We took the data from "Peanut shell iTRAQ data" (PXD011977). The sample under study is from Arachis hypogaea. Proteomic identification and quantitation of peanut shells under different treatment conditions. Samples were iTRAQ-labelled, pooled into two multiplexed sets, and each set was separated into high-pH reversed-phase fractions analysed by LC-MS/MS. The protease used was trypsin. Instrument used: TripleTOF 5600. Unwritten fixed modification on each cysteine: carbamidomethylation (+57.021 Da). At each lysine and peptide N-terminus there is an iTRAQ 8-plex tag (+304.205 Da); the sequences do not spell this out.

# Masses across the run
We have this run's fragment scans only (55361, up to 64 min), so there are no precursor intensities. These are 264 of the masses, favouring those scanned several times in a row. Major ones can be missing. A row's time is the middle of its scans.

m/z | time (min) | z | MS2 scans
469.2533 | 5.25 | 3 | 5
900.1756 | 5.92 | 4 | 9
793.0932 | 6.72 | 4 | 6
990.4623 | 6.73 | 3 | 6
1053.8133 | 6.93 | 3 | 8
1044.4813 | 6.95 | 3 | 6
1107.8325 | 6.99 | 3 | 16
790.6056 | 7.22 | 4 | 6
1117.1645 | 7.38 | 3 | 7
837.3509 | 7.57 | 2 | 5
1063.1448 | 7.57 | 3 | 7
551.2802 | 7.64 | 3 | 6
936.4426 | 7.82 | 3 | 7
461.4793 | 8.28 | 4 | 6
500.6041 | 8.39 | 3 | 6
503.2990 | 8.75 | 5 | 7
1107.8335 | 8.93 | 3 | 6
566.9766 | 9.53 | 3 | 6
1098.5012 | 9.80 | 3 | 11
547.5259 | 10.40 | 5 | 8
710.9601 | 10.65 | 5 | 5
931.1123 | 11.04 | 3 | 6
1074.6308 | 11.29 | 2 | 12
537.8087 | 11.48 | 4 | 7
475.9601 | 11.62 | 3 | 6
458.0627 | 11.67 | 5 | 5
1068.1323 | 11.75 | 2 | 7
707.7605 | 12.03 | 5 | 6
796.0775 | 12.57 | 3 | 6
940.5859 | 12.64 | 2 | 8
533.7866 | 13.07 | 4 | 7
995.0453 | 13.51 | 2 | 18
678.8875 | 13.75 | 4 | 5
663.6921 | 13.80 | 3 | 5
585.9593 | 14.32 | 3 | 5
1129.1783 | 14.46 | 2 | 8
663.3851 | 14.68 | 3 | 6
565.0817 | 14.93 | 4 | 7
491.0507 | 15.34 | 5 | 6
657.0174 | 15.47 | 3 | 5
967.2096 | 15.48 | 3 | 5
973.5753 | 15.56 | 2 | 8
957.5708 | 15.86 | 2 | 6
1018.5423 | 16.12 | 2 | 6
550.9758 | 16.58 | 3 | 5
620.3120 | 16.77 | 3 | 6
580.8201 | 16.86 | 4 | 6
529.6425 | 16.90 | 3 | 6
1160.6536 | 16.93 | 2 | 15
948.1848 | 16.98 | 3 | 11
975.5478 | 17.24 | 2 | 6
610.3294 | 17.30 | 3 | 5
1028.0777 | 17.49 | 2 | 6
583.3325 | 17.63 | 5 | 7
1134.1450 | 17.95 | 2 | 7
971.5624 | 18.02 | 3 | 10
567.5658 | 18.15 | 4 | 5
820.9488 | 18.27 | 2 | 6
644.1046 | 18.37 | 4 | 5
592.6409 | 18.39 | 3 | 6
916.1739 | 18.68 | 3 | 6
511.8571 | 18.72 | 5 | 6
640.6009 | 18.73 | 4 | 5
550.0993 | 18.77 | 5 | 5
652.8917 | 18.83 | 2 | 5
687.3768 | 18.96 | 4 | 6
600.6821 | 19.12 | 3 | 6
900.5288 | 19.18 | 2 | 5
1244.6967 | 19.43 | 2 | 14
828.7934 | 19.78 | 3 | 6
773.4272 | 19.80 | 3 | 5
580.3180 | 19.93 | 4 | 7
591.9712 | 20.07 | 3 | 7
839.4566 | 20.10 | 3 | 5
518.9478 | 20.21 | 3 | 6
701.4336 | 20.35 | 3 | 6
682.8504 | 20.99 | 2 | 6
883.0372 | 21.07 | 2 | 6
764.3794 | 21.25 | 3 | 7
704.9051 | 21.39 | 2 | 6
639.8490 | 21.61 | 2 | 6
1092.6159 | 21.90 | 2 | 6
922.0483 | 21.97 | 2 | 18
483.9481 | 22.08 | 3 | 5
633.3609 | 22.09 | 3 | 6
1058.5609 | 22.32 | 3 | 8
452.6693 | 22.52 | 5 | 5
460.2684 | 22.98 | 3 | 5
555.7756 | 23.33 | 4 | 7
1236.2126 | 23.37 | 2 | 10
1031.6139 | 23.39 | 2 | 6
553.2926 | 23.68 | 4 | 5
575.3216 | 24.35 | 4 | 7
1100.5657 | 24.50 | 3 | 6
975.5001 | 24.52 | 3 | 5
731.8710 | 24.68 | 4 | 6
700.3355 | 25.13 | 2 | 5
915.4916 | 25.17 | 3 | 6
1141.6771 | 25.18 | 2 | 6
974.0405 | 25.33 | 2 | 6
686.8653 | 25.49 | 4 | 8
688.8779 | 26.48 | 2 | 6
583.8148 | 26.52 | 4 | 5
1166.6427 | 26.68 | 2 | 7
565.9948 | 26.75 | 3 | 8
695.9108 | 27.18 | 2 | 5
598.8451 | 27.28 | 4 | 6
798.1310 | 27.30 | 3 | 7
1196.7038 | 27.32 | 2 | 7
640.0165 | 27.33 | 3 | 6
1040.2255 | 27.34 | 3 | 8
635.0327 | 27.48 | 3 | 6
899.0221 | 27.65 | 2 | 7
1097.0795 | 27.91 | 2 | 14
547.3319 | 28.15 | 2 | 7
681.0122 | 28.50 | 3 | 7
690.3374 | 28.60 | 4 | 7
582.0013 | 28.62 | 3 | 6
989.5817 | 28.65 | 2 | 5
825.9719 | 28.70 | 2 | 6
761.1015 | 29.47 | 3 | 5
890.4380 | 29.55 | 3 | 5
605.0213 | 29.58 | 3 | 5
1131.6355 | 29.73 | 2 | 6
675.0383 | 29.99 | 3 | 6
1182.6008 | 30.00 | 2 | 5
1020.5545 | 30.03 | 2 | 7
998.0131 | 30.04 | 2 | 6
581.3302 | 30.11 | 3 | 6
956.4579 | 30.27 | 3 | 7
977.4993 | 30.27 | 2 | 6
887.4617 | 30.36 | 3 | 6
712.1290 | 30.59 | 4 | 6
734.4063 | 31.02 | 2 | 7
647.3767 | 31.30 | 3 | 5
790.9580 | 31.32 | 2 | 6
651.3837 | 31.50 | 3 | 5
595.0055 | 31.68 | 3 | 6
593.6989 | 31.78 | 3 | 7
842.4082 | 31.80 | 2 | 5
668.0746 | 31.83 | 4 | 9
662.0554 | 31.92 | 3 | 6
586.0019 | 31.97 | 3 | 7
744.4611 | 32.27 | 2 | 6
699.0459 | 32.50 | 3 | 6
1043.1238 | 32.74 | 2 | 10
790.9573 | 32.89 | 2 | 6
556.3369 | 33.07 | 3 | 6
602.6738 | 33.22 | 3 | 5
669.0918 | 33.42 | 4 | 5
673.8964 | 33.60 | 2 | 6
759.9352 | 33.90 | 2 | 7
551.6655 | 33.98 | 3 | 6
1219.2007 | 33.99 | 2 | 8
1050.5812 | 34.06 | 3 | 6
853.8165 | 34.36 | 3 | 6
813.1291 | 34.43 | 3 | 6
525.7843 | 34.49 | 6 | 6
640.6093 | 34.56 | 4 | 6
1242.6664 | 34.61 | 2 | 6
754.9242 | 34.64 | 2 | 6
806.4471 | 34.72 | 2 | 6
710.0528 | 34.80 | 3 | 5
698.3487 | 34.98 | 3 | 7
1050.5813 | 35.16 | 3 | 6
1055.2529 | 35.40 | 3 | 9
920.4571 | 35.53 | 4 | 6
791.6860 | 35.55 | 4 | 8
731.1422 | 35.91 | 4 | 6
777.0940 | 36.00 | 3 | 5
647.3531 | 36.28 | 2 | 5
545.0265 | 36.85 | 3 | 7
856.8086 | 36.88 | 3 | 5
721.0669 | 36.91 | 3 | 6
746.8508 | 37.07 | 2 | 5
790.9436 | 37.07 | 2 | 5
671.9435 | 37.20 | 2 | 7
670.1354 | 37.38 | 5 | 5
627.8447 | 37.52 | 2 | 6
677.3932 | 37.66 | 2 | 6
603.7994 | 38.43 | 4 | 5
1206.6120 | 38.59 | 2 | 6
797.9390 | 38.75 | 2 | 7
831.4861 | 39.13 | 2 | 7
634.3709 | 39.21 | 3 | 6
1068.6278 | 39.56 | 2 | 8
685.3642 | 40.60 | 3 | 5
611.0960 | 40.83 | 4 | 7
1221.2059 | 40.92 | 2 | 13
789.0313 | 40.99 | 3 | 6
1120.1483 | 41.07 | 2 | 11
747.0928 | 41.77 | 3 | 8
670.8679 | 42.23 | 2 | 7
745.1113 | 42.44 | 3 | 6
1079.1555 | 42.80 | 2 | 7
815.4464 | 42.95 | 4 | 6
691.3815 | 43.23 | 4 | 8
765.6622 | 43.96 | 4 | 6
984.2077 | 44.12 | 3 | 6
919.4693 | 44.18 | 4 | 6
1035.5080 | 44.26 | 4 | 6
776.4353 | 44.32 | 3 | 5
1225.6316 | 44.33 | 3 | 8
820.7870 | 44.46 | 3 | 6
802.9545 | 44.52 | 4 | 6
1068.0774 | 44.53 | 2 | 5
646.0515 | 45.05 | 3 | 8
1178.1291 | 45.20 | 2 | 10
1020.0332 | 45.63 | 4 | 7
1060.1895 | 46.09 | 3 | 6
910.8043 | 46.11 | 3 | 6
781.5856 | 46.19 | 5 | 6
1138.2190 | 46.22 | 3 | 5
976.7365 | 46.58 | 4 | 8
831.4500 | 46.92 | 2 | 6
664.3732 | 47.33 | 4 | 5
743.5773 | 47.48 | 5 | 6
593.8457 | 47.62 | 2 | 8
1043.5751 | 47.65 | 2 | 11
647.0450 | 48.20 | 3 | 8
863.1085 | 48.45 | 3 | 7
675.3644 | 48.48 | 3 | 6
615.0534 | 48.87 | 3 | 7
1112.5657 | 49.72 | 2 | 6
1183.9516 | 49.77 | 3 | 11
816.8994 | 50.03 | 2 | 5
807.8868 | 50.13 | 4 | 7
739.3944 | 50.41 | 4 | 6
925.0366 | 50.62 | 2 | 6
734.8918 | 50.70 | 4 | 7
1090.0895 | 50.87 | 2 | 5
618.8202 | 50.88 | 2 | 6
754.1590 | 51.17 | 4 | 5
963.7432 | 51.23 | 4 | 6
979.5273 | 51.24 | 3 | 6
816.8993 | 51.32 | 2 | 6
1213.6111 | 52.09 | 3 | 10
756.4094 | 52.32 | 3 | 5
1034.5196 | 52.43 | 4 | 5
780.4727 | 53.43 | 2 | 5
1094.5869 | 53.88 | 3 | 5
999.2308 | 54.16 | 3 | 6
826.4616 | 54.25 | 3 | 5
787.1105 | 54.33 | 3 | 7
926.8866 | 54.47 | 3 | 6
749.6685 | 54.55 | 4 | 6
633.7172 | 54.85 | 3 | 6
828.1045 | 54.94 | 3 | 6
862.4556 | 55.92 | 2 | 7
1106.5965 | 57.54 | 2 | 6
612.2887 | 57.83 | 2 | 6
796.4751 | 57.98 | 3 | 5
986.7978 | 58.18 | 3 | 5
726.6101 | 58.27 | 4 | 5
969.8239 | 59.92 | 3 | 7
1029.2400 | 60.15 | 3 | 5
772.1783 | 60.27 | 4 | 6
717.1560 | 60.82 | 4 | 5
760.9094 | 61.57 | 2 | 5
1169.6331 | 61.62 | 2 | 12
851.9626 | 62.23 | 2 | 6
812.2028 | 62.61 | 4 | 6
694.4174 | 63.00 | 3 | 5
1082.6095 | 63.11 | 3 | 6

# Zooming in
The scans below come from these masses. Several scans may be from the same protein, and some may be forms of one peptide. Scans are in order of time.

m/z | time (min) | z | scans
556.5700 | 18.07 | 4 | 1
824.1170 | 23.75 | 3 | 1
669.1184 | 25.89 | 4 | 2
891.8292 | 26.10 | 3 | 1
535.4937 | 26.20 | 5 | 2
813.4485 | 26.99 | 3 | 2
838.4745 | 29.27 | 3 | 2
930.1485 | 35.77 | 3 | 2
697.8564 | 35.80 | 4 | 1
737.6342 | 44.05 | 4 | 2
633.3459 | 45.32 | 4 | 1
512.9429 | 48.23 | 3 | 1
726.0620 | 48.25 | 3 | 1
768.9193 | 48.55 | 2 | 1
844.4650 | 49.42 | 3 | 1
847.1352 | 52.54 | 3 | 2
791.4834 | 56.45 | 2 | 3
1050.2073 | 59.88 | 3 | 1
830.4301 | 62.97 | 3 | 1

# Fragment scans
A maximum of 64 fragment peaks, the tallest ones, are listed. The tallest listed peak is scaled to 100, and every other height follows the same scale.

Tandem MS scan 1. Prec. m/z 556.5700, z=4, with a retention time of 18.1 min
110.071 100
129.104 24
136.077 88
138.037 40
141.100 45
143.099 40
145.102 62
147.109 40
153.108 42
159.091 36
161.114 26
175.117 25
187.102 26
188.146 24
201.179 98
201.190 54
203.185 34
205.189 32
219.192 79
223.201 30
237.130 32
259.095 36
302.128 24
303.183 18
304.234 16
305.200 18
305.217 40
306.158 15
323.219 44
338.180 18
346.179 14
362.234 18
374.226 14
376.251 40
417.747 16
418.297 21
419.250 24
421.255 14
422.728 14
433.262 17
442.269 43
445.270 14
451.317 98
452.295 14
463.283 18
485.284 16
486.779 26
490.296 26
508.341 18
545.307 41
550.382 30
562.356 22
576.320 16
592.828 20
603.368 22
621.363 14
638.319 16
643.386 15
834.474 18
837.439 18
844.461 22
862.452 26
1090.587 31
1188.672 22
Sequence: unidentified

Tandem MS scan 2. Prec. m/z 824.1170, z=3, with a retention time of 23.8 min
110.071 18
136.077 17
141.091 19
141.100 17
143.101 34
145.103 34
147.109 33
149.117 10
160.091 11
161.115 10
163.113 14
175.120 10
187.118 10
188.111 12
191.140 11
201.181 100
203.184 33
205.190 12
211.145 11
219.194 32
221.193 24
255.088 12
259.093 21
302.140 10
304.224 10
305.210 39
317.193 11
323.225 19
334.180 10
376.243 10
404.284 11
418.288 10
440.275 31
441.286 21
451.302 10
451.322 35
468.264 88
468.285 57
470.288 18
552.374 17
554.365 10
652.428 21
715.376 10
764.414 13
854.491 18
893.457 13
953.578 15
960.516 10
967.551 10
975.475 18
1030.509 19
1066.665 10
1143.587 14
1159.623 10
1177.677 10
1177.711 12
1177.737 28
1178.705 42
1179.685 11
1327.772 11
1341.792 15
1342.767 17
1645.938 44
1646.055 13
Sequence: no reliable match

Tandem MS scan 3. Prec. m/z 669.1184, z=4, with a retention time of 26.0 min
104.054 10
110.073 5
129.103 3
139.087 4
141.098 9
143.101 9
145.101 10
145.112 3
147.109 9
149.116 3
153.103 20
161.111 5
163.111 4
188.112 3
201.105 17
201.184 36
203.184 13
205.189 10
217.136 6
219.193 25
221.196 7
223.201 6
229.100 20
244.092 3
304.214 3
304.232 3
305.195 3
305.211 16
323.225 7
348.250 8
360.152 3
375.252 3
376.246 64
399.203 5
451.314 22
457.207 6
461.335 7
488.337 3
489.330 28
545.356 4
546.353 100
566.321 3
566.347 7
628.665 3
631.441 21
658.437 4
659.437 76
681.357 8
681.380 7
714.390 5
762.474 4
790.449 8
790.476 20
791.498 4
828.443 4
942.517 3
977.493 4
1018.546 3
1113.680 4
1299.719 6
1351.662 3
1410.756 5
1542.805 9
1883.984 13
Sequence: AIGLMPMIDQGEKDDK (near certain)
From: inorganic diphosphatase (Ahy_B06g082007, A0A444YMT7)
Fragment assignments:
imm M	104.05
internal-MP-CO	201.11
internal-MP	229.10
internal-DQ	244.09
cleaved tag	305.21
a1	348.25
b1	376.25
internal-GLMP	399.20
y1	451.31
internal-PMID	457.21
a2	461.34
b2	489.33
b3	546.35
y2	566.35
y11^3+	628.67
a4	631.44
b4	659.44
y3	681.38
y7^2+	714.39
a5	762.47
b5	790.48
y9^2+	828.44
y11^2+	942.52
b7	1018.55
y4	1113.68
y6	1299.72
y7-NH3	1410.76
y8	1542.81
y11	1883.98

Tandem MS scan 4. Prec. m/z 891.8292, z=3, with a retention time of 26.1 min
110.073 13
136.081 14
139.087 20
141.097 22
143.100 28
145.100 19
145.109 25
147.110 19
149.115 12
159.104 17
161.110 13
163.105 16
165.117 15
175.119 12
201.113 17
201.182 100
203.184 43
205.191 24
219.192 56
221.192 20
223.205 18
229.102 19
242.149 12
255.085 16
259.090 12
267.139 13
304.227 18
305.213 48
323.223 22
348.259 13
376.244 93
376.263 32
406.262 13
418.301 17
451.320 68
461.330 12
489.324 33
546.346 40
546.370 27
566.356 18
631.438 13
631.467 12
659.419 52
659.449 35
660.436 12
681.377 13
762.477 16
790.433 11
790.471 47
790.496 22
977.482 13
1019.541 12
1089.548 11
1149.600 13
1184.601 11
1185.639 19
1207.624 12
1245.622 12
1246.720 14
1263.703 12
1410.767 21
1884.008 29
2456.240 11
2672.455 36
Same neutral mass as scan 3, at another charge and at about the same time. Recurring here: that scan's b2, b3, b4, b5, y1, y2, y3 and y11.
Sequence: AIGLMPMIDQGEKDDK (near certain)
From: inorganic diphosphatase (Ahy_B06g082007, A0A444YMT7)
Fragment assignments:
cleaved tag	305.21
a1	348.26
b1	376.24
y1	451.32
a2	461.33
b2	489.32
b3	546.35
y2	566.36
a4	631.44
b4	659.45
y3	681.38
a5	762.48
b5	790.47
y15^2+	1149.60
y7-NH3	1410.77
y11	1884.01

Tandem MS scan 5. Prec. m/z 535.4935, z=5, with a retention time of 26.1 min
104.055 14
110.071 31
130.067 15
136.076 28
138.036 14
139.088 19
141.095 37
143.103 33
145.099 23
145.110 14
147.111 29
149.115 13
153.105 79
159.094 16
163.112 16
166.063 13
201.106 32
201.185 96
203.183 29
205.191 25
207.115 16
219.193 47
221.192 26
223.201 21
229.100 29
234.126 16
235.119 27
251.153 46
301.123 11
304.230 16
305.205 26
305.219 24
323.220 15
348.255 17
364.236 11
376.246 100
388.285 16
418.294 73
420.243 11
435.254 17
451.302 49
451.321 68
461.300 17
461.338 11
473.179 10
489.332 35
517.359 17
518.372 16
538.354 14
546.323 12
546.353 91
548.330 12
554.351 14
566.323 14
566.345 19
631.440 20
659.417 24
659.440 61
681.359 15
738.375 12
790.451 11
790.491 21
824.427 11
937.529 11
The same neutral mass as scan 3, at another charge and at about the same time. Recurring here: scan 3's b1, b2, b3, b4, b5, y1 and y2.
Sequence: AIGLMPMIDQGEKDDK (near certain)
From: inorganic diphosphatase (Ahy_B06g082007, A0A444YMT7)
Fragment assignments:
imm M	104.06
a1	348.26
b1	376.25
y1	451.32
a2	461.34
b2	489.33
b3	546.35
y2-H2O	548.33
y2	566.35
a4	631.44
b4	659.44
y3	681.36
b5	790.49

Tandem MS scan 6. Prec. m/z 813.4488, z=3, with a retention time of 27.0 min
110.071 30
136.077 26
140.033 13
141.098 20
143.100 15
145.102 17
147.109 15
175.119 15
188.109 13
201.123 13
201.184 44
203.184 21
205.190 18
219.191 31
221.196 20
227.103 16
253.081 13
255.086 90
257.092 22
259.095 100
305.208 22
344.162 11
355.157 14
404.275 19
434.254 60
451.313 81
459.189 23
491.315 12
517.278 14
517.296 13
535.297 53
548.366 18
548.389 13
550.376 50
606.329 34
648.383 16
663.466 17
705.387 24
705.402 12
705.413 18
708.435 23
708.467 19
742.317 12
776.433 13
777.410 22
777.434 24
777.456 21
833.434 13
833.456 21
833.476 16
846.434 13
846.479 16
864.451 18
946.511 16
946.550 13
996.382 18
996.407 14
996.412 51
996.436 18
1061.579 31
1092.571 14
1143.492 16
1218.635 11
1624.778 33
Sequence: ETAVAGIDLN[Deamidated]QAQITGVK selected as M+1 (toss-up) / ETAVAGIDLN[Deamidated]Q[Deamidated]AQITGVK (long shot) / ETAVAGIDLN[Deamidated]QAQ[Deamidated]ITGVK (long shot) / ETAVAGIDLNQ[Deamidated]AQITGVK selected as M+1 (long shot)
From: Uncharacterized protein (Ahy_A01g003384, A0A445EST4)
Fragment assignments for the leading candidate:
b1	434.25
y1	451.31
b2-H2O	517.30
b2	535.30
y2	550.38
b3	606.33
b4	705.41
y4	708.47
b5	776.43
b5 M+1	777.43
b6	833.48
b7	946.55
b8	1061.58

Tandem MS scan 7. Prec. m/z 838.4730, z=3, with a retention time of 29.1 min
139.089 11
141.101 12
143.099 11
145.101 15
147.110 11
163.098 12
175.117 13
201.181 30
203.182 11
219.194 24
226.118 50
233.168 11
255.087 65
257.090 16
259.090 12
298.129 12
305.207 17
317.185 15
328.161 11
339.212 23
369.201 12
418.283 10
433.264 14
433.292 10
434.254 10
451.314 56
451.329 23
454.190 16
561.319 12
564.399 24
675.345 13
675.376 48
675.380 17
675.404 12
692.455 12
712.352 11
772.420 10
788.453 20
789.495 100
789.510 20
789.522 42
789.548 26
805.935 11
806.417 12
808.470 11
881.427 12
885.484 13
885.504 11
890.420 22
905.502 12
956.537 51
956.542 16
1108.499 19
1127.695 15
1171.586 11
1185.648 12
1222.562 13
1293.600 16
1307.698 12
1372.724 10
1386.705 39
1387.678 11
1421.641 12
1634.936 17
Sequence: QQNPLALDSDPQLPQIK (near certain)
From: UspA domain-containing protein (Ahy_A03g014862, A0A445DYS8)
Fragment assignments:
b1	433.26
y1	451.31
b2	561.32
y2	564.40
b3	675.38
y3	692.46
b4	772.42
y4	789.51
b5	885.50
b6	956.54
y7	1127.70
b10	1386.71

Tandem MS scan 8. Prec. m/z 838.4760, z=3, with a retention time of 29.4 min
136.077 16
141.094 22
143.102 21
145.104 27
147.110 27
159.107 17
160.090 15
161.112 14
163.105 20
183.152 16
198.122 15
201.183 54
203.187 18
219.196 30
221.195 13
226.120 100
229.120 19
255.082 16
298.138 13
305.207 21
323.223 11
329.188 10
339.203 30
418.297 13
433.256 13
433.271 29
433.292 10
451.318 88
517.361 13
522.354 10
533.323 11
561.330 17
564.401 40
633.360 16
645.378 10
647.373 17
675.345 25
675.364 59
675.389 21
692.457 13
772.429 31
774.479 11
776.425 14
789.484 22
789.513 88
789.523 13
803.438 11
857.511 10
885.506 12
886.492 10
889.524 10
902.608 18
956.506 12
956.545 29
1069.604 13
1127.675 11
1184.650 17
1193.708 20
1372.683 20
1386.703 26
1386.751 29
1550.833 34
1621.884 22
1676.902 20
Same precursor as scan 7 and at about the same time. Recurring here: scan 7's b4, b5, b6, b10, y1, y2, y3 and y4.
Sequence: QQNPLALDSDPQLPQIK (near certain)
From: UspA domain-containing protein (Ahy_A03g014862, A0A445DYS8)
Fragment assignments:
internal-PQL	339.20
b1	433.27
y1	451.32
b2	561.33
y2	564.40
a3	647.37
b3	675.36
y3	692.46
b4	772.43
y4	789.51
a5	857.51
b5	885.51
y5	902.61
b6	956.55
b8	1184.65
b10	1386.70

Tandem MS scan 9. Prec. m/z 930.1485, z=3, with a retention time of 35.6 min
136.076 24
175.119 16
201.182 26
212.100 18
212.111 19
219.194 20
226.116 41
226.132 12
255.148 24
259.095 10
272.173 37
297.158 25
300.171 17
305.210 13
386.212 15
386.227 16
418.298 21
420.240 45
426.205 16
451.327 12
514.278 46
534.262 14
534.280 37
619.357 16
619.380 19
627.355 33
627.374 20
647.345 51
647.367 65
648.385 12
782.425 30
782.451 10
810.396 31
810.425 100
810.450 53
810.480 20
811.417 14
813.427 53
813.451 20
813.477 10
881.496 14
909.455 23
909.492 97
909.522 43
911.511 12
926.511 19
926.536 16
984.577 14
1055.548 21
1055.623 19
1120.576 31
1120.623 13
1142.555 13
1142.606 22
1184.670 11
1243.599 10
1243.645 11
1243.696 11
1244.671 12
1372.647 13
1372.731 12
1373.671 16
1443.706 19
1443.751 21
Sequence: DNLYVPNPQAETSEIWIQNPR (near certain)
From: GBF-interacting protein 1 N-terminal domain-containing protein (DS421_19g647170, A0A6B9V6C6)
Fragment assignments:
imm Y	136.08
y1	175.12
internal-PQ	226.12
y2-NH3	255.15
y2	272.17
internal-IW	300.17
cleaved tag	305.21
y3	386.21
b1	420.24
y4	514.28
b2	534.28
a3	619.38
y5	627.36
b3	647.37
b4	810.43
y6	813.43
a5	881.50
b5	909.49
y7	926.51
y8	1055.55
b7	1120.58
y9	1142.61
y10	1243.65
y12	1443.71

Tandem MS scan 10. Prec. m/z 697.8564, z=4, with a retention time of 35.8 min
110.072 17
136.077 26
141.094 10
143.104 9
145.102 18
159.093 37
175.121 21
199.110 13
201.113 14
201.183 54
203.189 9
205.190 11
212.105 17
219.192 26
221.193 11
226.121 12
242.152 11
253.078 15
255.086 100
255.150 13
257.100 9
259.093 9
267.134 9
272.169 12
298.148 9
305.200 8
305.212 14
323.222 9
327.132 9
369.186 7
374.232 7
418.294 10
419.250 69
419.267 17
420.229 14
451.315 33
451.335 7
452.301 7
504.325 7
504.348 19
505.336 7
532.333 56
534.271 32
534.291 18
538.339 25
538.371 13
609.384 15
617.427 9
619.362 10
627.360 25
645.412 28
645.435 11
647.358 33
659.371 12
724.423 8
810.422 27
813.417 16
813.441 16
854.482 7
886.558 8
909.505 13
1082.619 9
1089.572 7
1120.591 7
Same neutral mass as scan 9, in a different charge state and at about the same time. Shared peaks include that scan's b3, b4, b5, b7, y1, y2, y5 and y6.
Sequence: DNLYVPNPQAETSEIWIQNPR (very likely)
From: GBF-interacting protein 1 N-terminal domain-containing protein (DS421_19g647170, A0A6B9V6C6)
Fragment assignments:
imm Y	136.08
imm W	159.09
y1	175.12
y2-NH3	255.15
y2	272.17
cleaved tag	305.21
y3-NH3	369.19
b2	534.29
a3	619.36
y5	627.36
b3	647.36
b4	810.42
y6	813.44
b5	909.51
b7	1120.59

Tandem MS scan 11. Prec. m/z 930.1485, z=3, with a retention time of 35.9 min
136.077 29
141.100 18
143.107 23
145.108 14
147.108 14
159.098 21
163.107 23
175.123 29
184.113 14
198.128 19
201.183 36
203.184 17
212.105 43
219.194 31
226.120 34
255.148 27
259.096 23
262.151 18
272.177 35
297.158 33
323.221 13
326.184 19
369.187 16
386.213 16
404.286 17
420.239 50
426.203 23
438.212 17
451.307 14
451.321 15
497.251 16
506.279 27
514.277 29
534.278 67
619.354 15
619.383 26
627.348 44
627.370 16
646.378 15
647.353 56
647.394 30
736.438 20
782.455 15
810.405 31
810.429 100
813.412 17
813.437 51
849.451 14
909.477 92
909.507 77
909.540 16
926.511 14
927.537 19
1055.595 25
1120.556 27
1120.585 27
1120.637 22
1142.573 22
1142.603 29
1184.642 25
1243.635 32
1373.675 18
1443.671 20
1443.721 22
The same precursor as scan 9 and at about the same time. Recurring here: that scan's y3, y4, y5, y6, y7, y9, y10 and y12.
Sequence: DNLYVPNPQAETSEIWIQNPR (near certain)
From: GBF-interacting protein 1 N-terminal domain-containing protein (DS421_19g647170, A0A6B9V6C6)
Fragment assignments:
imm Y	136.08
y2-NH3	255.15
internal-PQA	297.16
y3-NH3	369.19
y3	386.21
b1	420.24
y4-NH3	497.25
a2	506.28
y4	514.28
b2	534.28
a3	619.38
y5	627.35
b4	810.43
y6	813.44
b5	909.51
y7	926.51
b7	1120.59
y9	1142.60
y10	1243.64
y12	1443.72

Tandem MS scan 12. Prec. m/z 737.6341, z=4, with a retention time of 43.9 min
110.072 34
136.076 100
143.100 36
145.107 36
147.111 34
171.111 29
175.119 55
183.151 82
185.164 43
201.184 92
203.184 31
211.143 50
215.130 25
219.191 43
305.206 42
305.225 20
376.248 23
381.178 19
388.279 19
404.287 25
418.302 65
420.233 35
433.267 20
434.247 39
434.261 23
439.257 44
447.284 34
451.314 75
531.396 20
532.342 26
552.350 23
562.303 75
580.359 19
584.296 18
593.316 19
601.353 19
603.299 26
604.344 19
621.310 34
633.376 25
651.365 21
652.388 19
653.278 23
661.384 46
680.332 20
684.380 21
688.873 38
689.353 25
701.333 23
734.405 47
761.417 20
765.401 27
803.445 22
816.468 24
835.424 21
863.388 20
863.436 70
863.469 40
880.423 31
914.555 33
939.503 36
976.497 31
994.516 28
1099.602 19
Sequence: DGGSLEILGFYDPLAGNDSDRK (very likely)
From: Ribosomal protein S16 (Ahy_B01g054968, A0A445AUR2)
Fragment assignments:
imm Y	136.08
b1	420.23
y1	451.31
a4	593.32
b4-H2O	603.30
b4	621.31
y10^2+	688.87
b5	734.41
b6	863.44

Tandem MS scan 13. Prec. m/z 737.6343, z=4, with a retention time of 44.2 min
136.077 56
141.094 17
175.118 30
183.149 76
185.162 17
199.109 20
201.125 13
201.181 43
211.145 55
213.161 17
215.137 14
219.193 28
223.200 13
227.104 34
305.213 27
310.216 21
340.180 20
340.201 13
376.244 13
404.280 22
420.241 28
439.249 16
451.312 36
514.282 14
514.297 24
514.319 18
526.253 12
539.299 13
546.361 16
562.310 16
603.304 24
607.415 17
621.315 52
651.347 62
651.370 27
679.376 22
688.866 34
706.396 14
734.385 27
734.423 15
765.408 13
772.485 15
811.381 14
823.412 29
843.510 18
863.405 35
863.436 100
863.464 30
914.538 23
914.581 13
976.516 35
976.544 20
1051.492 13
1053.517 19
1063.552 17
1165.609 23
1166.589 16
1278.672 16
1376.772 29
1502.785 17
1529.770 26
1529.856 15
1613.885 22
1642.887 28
Same precursor as scan 12 and at about the same time. Recurring here: scan 12's b1, b4, b6, y1 and y10^2+.
Sequence: DGGSLEILGFYDPLAGNDSDRK (very likely)
From: Ribosomal protein S16 (Ahy_B01g054968, A0A445AUR2)
Fragment assignments:
imm Y	136.08
b1	420.24
y1	451.31
b4-H2O	603.30
y2	607.42
b4	621.32
y10^2+	688.87
a5	706.40
b5	734.39
b6	863.44
b7	976.52
y8	1166.59

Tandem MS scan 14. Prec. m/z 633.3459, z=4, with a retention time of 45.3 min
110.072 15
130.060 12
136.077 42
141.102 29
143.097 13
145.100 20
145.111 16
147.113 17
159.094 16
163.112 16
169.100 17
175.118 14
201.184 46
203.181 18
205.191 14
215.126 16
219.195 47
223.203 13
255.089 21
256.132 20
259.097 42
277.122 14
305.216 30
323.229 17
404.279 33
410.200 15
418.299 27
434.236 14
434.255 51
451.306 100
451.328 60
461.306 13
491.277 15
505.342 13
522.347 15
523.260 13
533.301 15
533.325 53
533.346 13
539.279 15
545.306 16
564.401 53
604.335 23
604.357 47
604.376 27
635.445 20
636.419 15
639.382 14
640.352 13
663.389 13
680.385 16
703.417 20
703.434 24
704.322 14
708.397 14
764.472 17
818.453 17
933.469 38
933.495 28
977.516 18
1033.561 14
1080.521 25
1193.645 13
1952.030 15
Sequence: EVAVNDFLPASTAFEAIK (very likely)
From: inorganic diphosphatase (Ahy_B06g082007, A0A444YMT7)
Fragment assignments:
b1	434.26
b2	533.33
y2	564.40
b3	604.36
y3	635.45
b4	703.43
y4	764.47

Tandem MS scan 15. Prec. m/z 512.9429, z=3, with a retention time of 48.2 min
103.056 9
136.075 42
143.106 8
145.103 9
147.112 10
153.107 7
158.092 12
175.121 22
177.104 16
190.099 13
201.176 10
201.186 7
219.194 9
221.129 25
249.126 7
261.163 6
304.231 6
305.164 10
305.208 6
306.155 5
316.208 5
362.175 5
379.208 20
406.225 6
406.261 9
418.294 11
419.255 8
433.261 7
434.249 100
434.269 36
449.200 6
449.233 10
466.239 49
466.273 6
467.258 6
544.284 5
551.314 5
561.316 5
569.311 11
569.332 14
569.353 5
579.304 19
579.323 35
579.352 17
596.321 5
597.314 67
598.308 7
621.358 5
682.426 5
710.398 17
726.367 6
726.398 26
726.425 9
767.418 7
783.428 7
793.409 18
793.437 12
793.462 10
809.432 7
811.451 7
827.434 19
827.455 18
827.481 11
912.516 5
Sequence: EYLTFLSGFR (near certain)
From: PsbP C-terminal domain-containing protein (Ahy_A08g040338, A0A445BYX6)
Fragment assignments:
imm Y	136.08
y1-NH3	158.09
y1	175.12
y2-NH3	305.16
y3-NH3	362.18
y3	379.21
a1	406.26
b1	434.25
y4	466.24
y5-H2O	561.32
a2	569.33
b2-H2O	579.30
y5	579.32
b2	597.31
b3	710.40
y6	726.40
b4-H2O	793.44
y7-H2O	809.43
b4	811.45
y7	827.43

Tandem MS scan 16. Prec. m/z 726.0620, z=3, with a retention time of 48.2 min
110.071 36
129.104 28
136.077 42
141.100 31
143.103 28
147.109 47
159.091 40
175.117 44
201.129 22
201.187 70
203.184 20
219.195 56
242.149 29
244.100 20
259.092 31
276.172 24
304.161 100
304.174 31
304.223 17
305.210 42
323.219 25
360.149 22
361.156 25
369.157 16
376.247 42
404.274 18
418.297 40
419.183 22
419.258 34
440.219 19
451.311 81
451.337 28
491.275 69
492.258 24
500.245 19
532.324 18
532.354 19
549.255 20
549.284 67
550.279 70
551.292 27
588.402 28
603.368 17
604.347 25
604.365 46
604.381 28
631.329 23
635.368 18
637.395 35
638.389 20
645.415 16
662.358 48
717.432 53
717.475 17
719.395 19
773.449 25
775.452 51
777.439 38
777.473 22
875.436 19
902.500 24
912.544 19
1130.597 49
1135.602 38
Sequence: ADILISEPMGTLLVN[Deamidated]ER (near certain)
From: type I protein arginine methyltransferase (Ahy_A04g020799, A0A445DIK1)
Fragment assignments:
y1	175.12
y2	304.16
cleaved tag	305.21
b1	376.25
y3	419.18
b2	491.28
y4-H2O	500.25
b3	604.37
y5	631.33
b4	717.43
y8	902.50
y10	1130.60

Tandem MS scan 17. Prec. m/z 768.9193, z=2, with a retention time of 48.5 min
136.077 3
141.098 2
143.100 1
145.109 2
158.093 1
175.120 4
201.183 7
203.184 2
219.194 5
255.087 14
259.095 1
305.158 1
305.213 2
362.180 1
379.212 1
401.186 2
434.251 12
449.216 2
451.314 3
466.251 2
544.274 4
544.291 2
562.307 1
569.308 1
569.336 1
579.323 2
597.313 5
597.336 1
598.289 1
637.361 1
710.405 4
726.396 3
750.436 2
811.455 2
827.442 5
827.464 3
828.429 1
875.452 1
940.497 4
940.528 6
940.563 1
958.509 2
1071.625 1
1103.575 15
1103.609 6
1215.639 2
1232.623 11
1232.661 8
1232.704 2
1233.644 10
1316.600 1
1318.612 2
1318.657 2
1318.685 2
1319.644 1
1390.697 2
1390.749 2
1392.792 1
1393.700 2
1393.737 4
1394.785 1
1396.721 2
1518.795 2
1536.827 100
The same neutral mass as scan 15, in a different charge state and at about the same time. The peaks in common include that scan's b2, b3, b4, y1, y3, y5, y6 and y7.
Sequence: EYLTFLSGFR (near certain)
From: PsbP C-terminal domain-containing protein (Ahy_A08g040338, A0A445BYX6)
Fragment assignments:
imm Y	136.08
y1-NH3	158.09
y1	175.12
y2-NH3	305.16
cleaved tag	305.21
y3-NH3	362.18
y3	379.21
b1	434.25
y4-NH3	449.22
y5-NH3	562.31
y5	579.32
b2	597.31
b3	710.41
y6	726.40
b4	811.46
y7	827.44
b5-H2O	940.50
y8	940.53
b5	958.51
y9	1103.58
b8	1215.64

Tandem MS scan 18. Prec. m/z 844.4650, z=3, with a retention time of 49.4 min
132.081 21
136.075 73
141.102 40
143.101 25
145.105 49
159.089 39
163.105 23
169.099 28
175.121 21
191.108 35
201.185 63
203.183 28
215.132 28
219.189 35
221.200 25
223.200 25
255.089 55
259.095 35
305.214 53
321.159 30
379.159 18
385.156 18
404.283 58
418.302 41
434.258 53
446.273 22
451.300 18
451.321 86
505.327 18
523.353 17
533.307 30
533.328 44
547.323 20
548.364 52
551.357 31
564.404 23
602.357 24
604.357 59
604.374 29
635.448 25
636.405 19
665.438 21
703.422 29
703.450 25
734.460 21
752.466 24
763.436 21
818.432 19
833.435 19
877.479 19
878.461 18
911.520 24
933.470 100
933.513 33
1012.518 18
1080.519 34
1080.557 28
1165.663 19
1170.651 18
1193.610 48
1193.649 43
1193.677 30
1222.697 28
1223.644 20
Against scan 14, the neutral mass is about 1.02 Da heavier. Recurring here: that scan's b1, b2, b3, b4, y2 and y3.
Sequence: EVAVN[Deamidated]DFLPASTAFEAIK (very likely)
From: inorganic diphosphatase (Ahy_B06g082007, A0A444YMT7)
Fragment assignments:
cleaved tag	305.21
b1	434.26
y1	451.32
a2	505.33
y7-H2O^2+	533.31
b2	533.33
y2	564.40
b3	604.36
y3	635.45
b4	703.42
b6	933.47
b7	1080.56
y8	1170.65
b8	1193.65

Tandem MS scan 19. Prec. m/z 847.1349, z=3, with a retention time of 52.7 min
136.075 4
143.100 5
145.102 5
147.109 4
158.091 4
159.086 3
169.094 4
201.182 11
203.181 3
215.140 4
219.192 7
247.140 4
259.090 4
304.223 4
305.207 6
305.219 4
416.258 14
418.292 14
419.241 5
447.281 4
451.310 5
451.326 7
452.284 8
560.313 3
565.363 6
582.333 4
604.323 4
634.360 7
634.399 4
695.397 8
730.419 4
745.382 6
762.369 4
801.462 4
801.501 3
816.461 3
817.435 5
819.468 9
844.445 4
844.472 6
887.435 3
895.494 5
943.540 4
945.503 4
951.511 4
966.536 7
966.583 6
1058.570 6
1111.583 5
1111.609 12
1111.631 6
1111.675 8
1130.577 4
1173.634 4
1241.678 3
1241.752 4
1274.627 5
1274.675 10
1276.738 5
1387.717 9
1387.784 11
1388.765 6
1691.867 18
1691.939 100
Sequence: AALTSAFVTDFPAVNGLGVSAAR (very likely)
From: Germin-like protein (Ahy_A09g045604, A0A445BMQ6)
Fragment assignments:
y1-NH3	158.09
b2	447.28
y6	560.31
y8	730.42
b6-H2O	801.46
y9	844.47
y10	943.54
y12	1111.63
y13-NH3	1241.68

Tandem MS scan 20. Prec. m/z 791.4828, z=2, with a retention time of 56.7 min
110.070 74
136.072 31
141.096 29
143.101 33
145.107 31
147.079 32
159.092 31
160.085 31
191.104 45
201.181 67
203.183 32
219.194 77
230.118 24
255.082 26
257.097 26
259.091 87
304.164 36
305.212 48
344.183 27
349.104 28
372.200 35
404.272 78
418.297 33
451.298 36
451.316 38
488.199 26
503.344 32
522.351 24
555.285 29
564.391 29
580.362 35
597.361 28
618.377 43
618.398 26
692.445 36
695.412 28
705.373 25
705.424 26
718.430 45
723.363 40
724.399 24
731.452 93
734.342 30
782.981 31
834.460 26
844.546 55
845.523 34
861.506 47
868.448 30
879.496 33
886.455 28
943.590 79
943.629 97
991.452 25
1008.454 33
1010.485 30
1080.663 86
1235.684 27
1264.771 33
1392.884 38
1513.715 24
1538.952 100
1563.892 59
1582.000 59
Sequence: unidentified

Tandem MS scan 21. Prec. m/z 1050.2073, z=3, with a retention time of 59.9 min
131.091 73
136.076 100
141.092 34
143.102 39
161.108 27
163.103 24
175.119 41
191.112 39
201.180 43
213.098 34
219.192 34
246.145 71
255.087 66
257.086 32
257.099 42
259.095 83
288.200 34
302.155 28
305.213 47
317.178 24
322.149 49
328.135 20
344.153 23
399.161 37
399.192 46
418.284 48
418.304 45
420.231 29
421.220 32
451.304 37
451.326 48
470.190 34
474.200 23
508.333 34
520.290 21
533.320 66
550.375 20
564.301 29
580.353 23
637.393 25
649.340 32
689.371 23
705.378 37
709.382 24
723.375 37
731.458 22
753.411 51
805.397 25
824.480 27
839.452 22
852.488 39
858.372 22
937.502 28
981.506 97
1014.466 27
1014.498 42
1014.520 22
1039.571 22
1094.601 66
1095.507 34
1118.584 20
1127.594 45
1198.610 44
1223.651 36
Sequence: unknown

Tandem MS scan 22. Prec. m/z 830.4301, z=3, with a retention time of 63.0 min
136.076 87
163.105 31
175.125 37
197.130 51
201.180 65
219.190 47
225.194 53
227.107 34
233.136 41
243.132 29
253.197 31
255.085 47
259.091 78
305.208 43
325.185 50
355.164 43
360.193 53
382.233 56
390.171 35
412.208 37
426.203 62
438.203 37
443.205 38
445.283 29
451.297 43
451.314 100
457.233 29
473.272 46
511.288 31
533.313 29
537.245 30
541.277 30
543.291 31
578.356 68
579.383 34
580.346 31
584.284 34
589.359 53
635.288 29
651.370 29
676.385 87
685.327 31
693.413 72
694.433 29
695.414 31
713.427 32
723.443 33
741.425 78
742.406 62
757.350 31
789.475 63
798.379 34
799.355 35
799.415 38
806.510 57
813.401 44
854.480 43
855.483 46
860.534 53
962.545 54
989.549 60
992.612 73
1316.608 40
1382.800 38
Sequence: SSSMTPYEEALEALSSLITR (likely)
From: Folylpolyglutamate synthase (Ahy_A03g011408, A0A445DQM0), if the peptide is right
Fragment assignments:
imm Y	136.08
cleaved tag	305.21
y5	589.36
y6	676.39
y7	789.48
b5	798.38
y8	860.53
y9	989.55
b9	1316.61

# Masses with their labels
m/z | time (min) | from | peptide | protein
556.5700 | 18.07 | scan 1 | unknown | -
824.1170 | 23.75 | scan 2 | unknown | -
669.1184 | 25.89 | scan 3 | AIGLMPMIDQGEKDDK | inorganic diphosphatase (A0A444YMT7)
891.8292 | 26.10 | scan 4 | AIGLMPMIDQGEKDDK | inorganic diphosphatase (A0A444YMT7)
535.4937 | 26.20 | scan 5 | AIGLMPMIDQGEKDDK | inorganic diphosphatase (A0A444YMT7)
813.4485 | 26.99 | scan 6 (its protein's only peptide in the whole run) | ETAVAGIDLN[Deamidated]QAQITGVK selected as M+1 (modification uncertain) | Uncharacterized protein (A0A445EST4) (rests on one peptide)
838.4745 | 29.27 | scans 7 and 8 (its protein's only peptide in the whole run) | QQNPLALDSDPQLPQIK | UspA domain-containing protein (A0A445DYS8) (rests on one peptide)
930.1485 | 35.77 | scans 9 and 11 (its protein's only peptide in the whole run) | DNLYVPNPQAETSEIWIQNPR | GBF-interacting protein 1 N-terminal domain-containing protein (A0A6B9V6C6) (rests on one peptide)
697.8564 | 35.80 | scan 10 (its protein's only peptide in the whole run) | DNLYVPNPQAETSEIWIQNPR | GBF-interacting protein 1 N-terminal domain-containing protein (A0A6B9V6C6) (rests on one peptide)
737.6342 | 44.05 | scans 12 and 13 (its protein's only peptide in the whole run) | DGGSLEILGFYDPLAGNDSDRK | Ribosomal protein S16 (A0A445AUR2) (rests on one peptide)
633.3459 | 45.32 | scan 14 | EVAVNDFLPASTAFEAIK | inorganic diphosphatase (A0A444YMT7)
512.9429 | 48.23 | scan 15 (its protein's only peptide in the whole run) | EYLTFLSGFR | PsbP C-terminal domain-containing protein (A0A445BYX6) (rests on one peptide)
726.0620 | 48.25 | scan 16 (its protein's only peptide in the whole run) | ADILISEPMGTLLVN[Deamidated]ER | type I protein arginine methyltransferase (A0A445DIK1) (rests on one peptide)
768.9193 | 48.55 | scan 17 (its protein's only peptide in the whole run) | EYLTFLSGFR | PsbP C-terminal domain-containing protein (A0A445BYX6) (rests on one peptide)
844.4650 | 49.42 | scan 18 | EVAVN[Deamidated]DFLPASTAFEAIK | inorganic diphosphatase (A0A444YMT7)
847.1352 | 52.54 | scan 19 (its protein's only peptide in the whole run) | AALTSAFVTDFPAVNGLGVSAAR | Germin-like protein (A0A445BMQ6) (rests on one peptide)
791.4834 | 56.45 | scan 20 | unknown | -
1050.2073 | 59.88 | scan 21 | unknown | -
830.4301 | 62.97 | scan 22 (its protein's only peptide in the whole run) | SSSMTPYEEALEALSSLITR (uncertain) | Folylpolyglutamate synthase (A0A445DQM0), if the peptide is right (rests on one peptide)

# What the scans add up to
- Scans 3, 4, 5, 14 and 18: 2 peptides of inorganic diphosphatase (Ahy_B06g082007, A0A444YMT7). These scans cover residues 197-212 and 257-274 of its 290 residues.